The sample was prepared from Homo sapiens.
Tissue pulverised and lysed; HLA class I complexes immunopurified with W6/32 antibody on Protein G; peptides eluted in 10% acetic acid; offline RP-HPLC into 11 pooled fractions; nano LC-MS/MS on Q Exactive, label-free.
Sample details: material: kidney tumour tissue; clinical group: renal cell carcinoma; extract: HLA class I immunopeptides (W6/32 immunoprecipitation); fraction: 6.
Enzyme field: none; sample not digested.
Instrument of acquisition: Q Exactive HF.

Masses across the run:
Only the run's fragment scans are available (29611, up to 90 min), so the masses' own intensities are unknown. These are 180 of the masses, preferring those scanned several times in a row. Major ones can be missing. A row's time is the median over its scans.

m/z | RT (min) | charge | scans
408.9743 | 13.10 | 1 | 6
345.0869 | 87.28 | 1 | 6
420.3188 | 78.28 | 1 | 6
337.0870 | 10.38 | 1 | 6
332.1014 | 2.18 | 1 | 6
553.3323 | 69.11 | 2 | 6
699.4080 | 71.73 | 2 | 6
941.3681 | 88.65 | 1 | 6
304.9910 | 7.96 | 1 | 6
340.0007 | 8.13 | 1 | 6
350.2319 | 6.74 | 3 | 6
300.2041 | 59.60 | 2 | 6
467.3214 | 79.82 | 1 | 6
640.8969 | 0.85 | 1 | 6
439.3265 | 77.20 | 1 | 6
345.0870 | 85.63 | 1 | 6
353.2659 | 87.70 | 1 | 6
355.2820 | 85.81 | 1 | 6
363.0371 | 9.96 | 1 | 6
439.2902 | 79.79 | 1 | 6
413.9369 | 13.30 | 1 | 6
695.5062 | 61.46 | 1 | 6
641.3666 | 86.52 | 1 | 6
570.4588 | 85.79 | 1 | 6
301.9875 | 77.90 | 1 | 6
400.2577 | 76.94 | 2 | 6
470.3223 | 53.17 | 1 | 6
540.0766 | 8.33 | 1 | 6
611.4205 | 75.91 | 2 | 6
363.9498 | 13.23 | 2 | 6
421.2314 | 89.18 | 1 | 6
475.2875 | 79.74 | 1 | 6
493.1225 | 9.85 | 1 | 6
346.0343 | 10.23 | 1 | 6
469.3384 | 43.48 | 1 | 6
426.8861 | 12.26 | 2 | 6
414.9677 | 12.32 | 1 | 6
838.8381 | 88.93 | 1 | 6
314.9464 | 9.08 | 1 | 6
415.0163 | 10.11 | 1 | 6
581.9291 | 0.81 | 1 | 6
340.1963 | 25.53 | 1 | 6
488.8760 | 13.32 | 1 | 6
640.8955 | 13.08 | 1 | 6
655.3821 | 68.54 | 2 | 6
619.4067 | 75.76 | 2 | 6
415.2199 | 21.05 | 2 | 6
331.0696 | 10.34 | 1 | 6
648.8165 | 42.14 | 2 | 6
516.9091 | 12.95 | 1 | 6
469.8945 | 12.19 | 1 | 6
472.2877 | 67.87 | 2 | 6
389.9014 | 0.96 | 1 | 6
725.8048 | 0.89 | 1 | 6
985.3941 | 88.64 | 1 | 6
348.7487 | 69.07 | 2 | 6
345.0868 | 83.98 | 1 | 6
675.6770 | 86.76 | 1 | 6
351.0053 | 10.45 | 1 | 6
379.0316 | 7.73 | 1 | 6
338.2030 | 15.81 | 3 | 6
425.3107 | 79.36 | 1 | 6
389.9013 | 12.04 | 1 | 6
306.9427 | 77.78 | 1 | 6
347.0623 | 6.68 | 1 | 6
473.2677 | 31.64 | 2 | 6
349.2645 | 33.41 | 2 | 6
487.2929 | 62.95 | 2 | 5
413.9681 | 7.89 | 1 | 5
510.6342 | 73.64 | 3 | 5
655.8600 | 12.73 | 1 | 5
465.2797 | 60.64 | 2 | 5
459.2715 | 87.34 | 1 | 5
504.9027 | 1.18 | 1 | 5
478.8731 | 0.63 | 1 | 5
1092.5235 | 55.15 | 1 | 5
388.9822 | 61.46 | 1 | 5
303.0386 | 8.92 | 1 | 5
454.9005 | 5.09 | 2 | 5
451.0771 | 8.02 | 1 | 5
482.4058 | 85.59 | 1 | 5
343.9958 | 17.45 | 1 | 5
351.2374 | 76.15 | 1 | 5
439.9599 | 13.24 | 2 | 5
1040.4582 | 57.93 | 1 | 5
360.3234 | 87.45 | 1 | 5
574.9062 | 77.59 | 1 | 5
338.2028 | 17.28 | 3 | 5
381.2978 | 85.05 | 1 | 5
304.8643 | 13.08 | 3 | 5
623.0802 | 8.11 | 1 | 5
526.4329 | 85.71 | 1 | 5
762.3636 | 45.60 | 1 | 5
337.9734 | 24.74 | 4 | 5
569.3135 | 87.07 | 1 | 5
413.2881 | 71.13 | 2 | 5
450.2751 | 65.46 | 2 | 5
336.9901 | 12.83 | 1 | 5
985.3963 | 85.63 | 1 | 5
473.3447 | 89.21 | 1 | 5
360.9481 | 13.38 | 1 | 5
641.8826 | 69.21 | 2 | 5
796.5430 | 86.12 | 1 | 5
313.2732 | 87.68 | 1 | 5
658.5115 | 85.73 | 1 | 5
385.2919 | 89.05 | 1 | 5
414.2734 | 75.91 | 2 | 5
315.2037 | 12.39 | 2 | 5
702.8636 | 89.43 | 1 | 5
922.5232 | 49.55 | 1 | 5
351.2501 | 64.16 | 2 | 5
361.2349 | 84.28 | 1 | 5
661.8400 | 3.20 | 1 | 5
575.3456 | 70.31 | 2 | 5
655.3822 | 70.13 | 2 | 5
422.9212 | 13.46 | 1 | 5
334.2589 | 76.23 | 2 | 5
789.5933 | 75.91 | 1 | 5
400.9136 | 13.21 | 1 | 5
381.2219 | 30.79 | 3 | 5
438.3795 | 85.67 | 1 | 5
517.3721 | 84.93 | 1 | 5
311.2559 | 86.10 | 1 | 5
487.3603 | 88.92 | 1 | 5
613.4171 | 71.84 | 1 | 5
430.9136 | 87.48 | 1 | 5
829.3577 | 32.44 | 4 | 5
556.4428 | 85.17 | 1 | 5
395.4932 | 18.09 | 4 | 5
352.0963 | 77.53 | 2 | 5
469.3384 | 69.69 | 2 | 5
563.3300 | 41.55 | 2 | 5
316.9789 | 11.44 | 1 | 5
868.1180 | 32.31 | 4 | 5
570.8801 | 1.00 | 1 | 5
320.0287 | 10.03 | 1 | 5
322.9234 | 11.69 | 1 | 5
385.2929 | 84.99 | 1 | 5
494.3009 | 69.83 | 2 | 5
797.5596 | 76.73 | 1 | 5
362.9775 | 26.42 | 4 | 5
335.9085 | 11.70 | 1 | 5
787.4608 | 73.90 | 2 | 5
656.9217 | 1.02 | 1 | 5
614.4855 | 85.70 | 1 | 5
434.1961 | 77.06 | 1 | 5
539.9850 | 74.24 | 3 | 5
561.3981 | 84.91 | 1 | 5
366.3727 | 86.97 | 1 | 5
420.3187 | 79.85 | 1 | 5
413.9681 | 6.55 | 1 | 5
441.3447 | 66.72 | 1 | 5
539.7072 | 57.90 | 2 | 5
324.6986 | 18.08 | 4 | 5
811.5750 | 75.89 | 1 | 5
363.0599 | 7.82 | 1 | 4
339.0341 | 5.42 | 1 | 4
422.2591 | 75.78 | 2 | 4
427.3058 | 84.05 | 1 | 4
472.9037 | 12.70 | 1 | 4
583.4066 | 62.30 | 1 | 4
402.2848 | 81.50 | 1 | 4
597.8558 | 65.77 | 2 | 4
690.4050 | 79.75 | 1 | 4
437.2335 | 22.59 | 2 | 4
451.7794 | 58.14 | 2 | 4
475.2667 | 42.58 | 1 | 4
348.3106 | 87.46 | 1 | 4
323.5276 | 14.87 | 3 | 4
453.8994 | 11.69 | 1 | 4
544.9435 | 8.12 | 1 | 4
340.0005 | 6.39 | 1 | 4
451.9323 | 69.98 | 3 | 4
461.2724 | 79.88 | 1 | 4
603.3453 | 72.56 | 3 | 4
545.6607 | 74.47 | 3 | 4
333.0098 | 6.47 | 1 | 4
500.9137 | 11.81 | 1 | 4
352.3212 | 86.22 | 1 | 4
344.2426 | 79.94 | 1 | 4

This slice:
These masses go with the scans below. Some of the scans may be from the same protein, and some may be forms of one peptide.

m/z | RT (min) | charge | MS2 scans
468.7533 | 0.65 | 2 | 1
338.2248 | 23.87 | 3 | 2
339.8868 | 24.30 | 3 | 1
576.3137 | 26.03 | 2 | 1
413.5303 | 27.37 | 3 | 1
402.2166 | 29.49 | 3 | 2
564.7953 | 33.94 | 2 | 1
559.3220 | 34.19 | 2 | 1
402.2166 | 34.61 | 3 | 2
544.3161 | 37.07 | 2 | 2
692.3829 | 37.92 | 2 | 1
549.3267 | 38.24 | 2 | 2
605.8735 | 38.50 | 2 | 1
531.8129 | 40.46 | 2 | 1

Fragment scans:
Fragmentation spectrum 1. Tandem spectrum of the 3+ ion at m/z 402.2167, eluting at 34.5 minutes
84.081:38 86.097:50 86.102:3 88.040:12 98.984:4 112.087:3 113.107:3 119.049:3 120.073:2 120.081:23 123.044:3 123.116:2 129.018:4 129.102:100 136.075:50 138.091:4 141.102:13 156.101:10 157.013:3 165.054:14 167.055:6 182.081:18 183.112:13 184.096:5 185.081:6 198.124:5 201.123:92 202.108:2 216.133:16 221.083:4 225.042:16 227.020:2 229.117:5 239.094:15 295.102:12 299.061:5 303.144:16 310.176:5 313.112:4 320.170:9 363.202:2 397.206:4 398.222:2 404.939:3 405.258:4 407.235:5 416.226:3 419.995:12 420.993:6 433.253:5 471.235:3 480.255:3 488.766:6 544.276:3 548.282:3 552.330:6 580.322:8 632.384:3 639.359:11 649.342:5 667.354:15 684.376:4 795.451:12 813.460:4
Ranked matches:
1. DLYRIFSKY, probability 99%
Peak identities: 182.081 y1 | 310.176 y2 | 397.206 y3 | 544.276 y4 | 813.460 y6 | 407.235 y6(2+) | 488.766 y7(2+) | 229.117 b2 | 548.282 b4 | 795.451 y6-18 | 480.255 y7-17(2+) | 88.040 a1 | 201.123 a2 | 198.124 SK-18 internal | 216.133 SK internal | 320.170 YR internal | 363.202 FSK internal | 433.253 LYR internal | 580.322 YRIF internal | 84.081 imm K-17 | 86.097 imm L/I | 112.087 imm R-17 | 120.081 imm F | 136.075 imm Y

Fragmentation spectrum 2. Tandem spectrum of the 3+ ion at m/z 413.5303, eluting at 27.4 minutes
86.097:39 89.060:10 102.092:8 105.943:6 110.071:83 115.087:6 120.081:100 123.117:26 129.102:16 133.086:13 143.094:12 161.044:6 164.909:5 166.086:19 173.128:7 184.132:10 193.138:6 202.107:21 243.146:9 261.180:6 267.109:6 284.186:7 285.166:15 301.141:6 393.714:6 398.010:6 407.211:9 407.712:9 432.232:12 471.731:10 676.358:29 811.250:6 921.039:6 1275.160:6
Ranked matches:
1. RQFPFHEMF, probability 99%
Peak identities: 166.086 y1 | 285.166 b2 | 432.232 b3 | 676.358 b5 | 407.211 b6(2+) | 471.731 b7(2+) | 267.109 HE internal | 110.071 imm H | 120.081 imm F | 407.712 b6(2+) isotope

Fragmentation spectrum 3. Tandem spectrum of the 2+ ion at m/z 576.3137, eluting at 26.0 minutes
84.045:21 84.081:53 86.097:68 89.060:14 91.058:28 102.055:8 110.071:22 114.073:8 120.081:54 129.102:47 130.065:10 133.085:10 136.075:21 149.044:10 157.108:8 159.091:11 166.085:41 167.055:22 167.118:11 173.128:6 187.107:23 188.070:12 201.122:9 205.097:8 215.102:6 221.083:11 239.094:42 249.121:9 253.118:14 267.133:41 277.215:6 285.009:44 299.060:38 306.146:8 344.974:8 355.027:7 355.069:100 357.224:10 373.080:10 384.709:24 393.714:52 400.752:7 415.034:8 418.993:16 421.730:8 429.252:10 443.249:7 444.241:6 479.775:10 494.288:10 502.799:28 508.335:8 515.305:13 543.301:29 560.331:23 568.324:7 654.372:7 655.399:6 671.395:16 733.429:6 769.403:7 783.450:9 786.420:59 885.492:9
Ranked matches:
1. RSLWKDVTF, probability 99%
Peak identities: 166.085 y1 | 267.133 y2 | 357.224 b3 | 543.301 b4 | 671.395 b5 | 786.420 b6 | 393.714 b6(2+) | 885.492 b7 | 443.249 b7(2+) | 249.121 y2-18 | 654.372 b5-17 | 769.403 b6-17 | 384.709 b6-18(2+) | 515.305 a4 | 444.241 KDVT internal | 84.081 imm K-17 | 86.097 imm L/I | 120.081 imm F | 159.091 imm W

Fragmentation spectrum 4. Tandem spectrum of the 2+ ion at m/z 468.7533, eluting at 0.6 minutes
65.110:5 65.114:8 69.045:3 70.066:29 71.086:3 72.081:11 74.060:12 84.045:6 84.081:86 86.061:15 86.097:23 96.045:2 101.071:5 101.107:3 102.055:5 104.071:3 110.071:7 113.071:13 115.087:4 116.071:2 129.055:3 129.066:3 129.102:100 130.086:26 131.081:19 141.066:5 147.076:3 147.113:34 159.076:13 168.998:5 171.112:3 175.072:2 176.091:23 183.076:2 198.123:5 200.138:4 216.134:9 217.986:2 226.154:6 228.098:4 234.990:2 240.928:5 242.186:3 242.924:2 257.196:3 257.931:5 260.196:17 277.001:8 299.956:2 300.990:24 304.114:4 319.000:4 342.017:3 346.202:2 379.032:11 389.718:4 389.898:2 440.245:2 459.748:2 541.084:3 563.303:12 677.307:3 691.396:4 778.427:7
Ranked matches:
1. GTSKSSELK, probability 99%
Peak identities: 147.113 y1 | 260.196 y2 | 563.303 y5 | 691.396 y6 | 346.202 y6(2+) | 778.427 y7 | 389.718 y7(2+) | 440.245 y8(2+) | 159.076 b2 | 677.307 b7 | 129.102 y1-18 | 130.086 y1-17 | 242.186 y2-18 | 141.066 b2-18 | 228.098 b3-18 | 131.081 a2 | 459.748 precursor-18(2+) | 304.114 SSE internal | 74.060 imm T | 84.045 imm E-18 | 84.081 imm K-17 | 86.097 imm L/I | 101.107 imm K | 102.055 imm E

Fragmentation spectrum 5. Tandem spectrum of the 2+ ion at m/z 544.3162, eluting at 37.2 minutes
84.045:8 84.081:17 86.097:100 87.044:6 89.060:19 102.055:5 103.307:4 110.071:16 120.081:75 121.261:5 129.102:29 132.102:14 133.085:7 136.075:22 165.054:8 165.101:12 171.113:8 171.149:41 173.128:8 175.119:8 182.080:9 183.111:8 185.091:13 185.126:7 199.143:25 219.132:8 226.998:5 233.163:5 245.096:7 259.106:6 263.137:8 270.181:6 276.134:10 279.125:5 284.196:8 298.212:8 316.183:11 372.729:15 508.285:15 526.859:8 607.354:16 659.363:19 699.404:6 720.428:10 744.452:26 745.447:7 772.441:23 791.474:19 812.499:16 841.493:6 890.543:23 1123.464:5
Ranked matches:
1. FQIRNLPSL, probability 99%
Peak identities: 132.102 y1 | 219.132 y2 | 316.183 y3 | 699.404 y6 | 812.499 y7 | 276.134 b2 | 659.363 b5 | 772.441 b6 | 259.106 b2-17 | 744.452 a6 | 84.045 imm Q-17 | 86.097 imm L/I | 120.081 imm F

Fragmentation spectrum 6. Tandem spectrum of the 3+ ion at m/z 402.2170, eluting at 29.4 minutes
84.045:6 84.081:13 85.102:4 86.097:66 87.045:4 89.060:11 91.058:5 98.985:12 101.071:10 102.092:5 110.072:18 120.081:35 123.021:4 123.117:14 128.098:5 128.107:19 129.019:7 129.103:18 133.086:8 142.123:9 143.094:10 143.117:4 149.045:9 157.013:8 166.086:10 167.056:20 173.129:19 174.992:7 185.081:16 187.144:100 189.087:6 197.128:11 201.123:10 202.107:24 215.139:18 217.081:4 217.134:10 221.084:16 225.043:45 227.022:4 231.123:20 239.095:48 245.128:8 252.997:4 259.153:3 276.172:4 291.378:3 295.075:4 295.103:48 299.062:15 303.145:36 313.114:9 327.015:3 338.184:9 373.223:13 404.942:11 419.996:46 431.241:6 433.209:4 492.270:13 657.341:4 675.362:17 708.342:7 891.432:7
Ranked matches:
1. VTITDPFKHF, probability 99%
Peak identities: 166.086 y1 | 303.145 y2 | 431.241 y3 | 675.362 y5 | 338.184 y5(2+) | 891.432 y7 | 201.123 b2 | 173.129 a2 | 373.223 PFK internal | 84.081 imm K-17 | 86.097 imm L/I | 110.072 imm H | 120.081 imm F

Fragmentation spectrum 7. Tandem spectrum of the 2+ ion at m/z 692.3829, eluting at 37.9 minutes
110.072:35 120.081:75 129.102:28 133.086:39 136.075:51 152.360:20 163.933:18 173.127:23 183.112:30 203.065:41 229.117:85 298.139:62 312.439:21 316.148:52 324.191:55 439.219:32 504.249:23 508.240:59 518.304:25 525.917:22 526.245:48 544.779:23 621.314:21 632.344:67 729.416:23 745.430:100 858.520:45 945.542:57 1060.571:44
Ranked matches:
1. (-17.03)-QVLDSLLNSQRK, probability 99%
Peak identities: 518.304 y4 | 632.344 y5 | 745.430 y6 | 858.520 y7 | 945.542 y8 | 1060.571 y9 | 324.191 b3 | 439.219 b4 | 526.245 b5 | 129.102 y1-18 | 508.240 b5-18 | 621.314 b6-18 | 183.112 a2 | 203.065 DS internal | 229.117 LD internal | 298.139 LDS-18 internal | 316.148 LDS internal

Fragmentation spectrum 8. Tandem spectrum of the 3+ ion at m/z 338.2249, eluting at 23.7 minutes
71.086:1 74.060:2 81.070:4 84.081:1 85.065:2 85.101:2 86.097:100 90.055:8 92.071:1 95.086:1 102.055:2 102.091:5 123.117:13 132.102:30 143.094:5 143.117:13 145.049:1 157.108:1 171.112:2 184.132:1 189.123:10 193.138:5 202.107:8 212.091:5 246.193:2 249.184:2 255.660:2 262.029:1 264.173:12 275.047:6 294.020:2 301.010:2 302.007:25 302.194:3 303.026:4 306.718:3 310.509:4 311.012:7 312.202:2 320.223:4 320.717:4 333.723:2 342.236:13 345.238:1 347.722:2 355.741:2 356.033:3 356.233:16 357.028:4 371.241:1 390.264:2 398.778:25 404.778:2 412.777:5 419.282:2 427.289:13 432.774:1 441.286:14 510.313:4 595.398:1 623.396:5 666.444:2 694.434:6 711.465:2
Ranked matches:
1. RTLRLALGL, probability 99%
Peak identities: 132.102 y1 | 189.123 y2 | 371.241 b3 | 264.173 b4(2+) | 320.717 b5(2+) | 711.465 b6 | 356.233 b6(2+) | 412.777 b7(2+) | 441.286 b8(2+) | 171.112 y2-18 | 510.313 b4-17 | 255.660 b4-17(2+) | 623.396 b5-17 | 312.202 b5-17(2+) | 694.434 b6-17 | 347.722 b6-17(2+) | 432.774 b8-17(2+) | 74.060 imm T | 86.097 imm L/I

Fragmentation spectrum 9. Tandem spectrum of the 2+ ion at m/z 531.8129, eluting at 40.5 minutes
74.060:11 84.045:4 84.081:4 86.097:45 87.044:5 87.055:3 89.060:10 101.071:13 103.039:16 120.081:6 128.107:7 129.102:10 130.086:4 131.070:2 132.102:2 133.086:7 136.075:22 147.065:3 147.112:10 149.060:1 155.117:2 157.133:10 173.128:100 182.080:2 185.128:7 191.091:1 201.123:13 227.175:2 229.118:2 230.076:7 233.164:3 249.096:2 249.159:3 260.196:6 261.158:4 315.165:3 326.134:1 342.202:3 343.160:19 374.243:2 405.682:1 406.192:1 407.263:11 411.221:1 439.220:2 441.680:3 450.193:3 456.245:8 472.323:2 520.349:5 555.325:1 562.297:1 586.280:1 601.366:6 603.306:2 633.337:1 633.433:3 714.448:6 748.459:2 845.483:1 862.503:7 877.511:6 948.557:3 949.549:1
Ranked matches:
1. TVNDLLFLK, probability 99%
Peak identities: 147.112 y1 | 260.196 y2 | 407.263 y3 | 520.349 y4 | 633.433 y5 | 748.459 y6 | 862.503 y7 | 201.123 b2 | 315.165 b3 | 129.102 y1-18 | 130.086 y1-17 | 845.483 y7-17 | 74.060 a1 | 173.128 a2 | 227.175 LL internal | 229.118 DL internal | 230.076 ND internal | 233.164 LF-28 internal | 261.158 LF internal | 342.202 DLL internal | 343.160 NDL internal | 374.243 LLF internal | 456.245 NDLL internal | 84.081 imm K-17 | 86.097 imm L/I | 87.055 imm N | 120.081 imm F

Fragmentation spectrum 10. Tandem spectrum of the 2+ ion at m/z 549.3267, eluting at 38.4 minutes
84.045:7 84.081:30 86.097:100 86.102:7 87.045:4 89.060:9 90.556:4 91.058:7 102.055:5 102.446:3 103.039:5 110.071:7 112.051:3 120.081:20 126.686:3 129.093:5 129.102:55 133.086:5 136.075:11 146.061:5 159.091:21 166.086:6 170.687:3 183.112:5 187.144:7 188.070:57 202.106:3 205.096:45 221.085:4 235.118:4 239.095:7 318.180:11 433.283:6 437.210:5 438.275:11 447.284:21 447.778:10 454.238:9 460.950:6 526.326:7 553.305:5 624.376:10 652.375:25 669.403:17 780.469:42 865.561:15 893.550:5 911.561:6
Ranked matches:
1. (-17.03)-QVSRVVKLW, probability 99%
Peak identities: 205.096 y1 | 318.180 y2 | 454.238 b4 | 553.305 b5 | 652.375 b6 | 780.469 b7 | 893.550 b8 | 447.284 b8(2+) | 437.210 b4-17 | 438.275 b8-18(2+) | 84.045 a1 | 183.112 a2 | 624.376 a6 | 865.561 a8 | 84.081 imm K-17 | 86.097 imm L/I | 159.091 imm W

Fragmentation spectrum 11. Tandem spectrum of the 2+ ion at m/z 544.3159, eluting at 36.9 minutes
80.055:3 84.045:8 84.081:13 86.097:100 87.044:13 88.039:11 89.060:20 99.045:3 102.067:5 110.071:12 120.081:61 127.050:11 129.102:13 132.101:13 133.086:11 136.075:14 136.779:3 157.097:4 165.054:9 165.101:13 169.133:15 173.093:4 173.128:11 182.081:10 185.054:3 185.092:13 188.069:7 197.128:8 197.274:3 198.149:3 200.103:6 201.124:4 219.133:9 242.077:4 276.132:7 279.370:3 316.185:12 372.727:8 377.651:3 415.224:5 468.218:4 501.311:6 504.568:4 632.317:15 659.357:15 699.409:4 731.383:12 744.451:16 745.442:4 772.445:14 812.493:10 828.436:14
The same precursor as scan 5 and at about the same time. Shared peaks include that scan's b2, b5, b6, y1, y2, y3, y6 and y7.
Ranked matches:
1. FQIRNLPSL, probability 99%
Peak identities: 132.101 y1 | 219.133 y2 | 316.185 y3 | 699.409 y6 | 812.493 y7 | 276.132 b2 | 659.357 b5 | 772.445 b6 | 201.124 y2-18 | 744.451 a6 | 157.097 PS-28 internal | 185.092 PS internal | 84.045 imm Q-17 | 86.097 imm L/I | 120.081 imm F

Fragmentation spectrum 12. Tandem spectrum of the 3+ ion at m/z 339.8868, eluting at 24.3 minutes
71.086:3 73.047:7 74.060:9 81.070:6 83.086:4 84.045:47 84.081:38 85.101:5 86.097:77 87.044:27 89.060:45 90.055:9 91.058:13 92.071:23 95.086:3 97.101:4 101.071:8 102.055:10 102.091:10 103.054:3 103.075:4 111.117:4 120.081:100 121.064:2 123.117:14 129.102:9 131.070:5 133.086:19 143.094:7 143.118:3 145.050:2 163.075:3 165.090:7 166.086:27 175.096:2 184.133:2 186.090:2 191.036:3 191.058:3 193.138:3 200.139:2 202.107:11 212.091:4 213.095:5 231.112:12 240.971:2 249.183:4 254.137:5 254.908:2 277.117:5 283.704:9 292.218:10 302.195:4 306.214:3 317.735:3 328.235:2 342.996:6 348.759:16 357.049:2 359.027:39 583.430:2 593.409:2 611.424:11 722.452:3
Ranked matches:
1. KAKIGLIQF, probability 90%
Peak identities: 166.086 y1 | 200.139 b2 | 328.235 b3 | 611.424 b6 | 306.214 b6(2+) | 277.117 y2-17 | 593.409 b6-18 | 583.430 a6 | 84.045 imm Q-17 | 84.081 imm K-17 | 86.097 imm L/I | 101.071 imm Q | 120.081 imm F

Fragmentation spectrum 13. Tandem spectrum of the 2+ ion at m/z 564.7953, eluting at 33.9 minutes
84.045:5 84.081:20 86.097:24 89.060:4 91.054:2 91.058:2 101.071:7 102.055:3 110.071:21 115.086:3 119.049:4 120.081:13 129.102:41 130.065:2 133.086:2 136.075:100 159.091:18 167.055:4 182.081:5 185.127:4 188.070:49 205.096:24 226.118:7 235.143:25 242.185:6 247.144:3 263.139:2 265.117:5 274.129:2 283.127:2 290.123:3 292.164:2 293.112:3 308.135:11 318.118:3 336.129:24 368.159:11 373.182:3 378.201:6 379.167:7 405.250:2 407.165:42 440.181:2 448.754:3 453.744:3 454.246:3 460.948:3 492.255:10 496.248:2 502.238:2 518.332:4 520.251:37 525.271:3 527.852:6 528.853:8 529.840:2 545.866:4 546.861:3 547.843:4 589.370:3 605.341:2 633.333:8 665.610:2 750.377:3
Ranked matches:
1. (-17.03)-QSHALLKYW, probability 99%
Peak identities: 205.096 y1 | 368.159 y2 | 336.129 b3 | 407.165 b4 | 520.251 b5 | 633.333 b6 | 318.118 b3-18 | 502.238 b5-18 | 453.744 b8-18(2+) | 84.045 a1 | 308.135 a3 | 492.255 a5 | 605.341 a6 | 185.127 AL internal | 242.185 LK internal | 292.164 KY internal | 405.250 LKY internal | 518.332 LLKY internal | 84.081 imm K-17 | 86.097 imm L/I | 101.071 imm Q | 110.071 imm H | 136.075 imm Y | 159.091 imm W | 454.246 b8-18(2+) isotope

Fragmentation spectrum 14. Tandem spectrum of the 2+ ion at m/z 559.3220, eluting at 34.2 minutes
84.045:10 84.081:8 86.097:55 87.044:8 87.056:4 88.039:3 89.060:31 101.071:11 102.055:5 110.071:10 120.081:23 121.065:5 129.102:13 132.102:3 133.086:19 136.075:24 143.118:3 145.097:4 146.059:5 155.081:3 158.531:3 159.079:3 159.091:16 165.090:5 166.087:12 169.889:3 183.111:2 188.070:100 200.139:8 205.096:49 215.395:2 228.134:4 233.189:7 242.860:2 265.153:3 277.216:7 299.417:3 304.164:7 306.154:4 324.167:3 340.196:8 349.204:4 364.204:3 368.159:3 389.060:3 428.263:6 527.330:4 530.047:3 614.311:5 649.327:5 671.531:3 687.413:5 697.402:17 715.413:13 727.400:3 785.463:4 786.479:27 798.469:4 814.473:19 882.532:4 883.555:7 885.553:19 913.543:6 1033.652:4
Ranked matches:
1. RASLVTSVVW, probability 99%
Peak identities: 205.096 y1 | 304.164 y2 | 428.263 b4 | 527.330 b5 | 715.413 b7 | 814.473 b8 | 913.543 b9 | 785.463 y7-18 | 697.402 b7-18 | 349.204 b7-18(2+) | 687.413 a7 | 786.479 a8 | 885.553 a9 | 86.097 imm L/I | 159.091 imm W

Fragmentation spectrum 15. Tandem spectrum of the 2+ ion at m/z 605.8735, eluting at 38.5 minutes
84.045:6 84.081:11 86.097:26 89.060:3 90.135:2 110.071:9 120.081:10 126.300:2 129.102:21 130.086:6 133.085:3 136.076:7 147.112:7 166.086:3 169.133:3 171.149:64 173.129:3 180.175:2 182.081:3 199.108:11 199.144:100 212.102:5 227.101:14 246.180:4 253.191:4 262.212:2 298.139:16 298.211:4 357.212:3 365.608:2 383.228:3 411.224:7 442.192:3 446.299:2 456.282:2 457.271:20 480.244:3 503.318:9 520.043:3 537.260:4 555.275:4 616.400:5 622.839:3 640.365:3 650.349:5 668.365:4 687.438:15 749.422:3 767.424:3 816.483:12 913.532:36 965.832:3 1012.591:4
Ranked matches:
1. VVVPEAIGSLVK, probability 99%
Peak identities: 147.112 y1 | 246.180 y2 | 446.299 y4 | 503.318 y5 | 616.400 y6 | 687.438 y7 | 816.483 y8 | 913.532 y9 | 457.271 y9(2+) | 1012.591 y10 | 199.144 b2 | 298.211 b3 | 129.102 y1-18 | 130.086 y1-17 | 171.149 a2 | 199.108 PE-28 internal | 227.101 PE internal | 298.139 PEA internal | 357.212 GSLV internal | 411.224 PEAI internal | 555.275 PEAIGS internal | 84.045 imm E-18 | 84.081 imm K-17 | 86.097 imm L/I

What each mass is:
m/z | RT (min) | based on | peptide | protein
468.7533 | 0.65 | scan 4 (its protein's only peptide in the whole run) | GTSKSSELK | CCDC92 (rests on one peptide)
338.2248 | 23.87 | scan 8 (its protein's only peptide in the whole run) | RTLRLALGL | TIMP2 (rests on one peptide)
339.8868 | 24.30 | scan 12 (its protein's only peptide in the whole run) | KAKIGLIQF | CCT4 (rests on one peptide)
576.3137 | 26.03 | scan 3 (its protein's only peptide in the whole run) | RSLWKDVTF | OSBPL9 (rests on one peptide)
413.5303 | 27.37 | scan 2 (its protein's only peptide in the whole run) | RQFPFHEMF | TBC1D10A (or a close relative) (rests on one peptide)
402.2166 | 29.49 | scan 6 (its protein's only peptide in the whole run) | VTITDPFKHF | DSTN (rests on one peptide)
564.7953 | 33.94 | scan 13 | (-17.03)-QSHALLKYW | ANK2
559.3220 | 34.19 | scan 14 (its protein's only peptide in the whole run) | RASLVTSVVW | AP5Z1 (rests on one peptide)
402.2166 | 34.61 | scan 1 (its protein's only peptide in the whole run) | DLYRIFSKY | ZCRB1 (rests on one peptide)
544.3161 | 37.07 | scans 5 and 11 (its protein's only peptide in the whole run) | FQIRNLPSL | RLIG1 (rests on one peptide)
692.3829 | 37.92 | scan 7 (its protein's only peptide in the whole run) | (-17.03)-QVLDSLLNSQRK | KIDINS220 (rests on one peptide)
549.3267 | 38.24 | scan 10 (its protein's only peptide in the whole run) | (-17.03)-QVSRVVKLW | COPB2 (rests on one peptide)
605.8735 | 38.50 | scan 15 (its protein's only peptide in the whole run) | VVVPEAIGSLVK | LRRC28 (rests on one peptide)
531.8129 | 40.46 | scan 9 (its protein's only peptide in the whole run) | TVNDLLFLK | PPFIBP2 (rests on one peptide)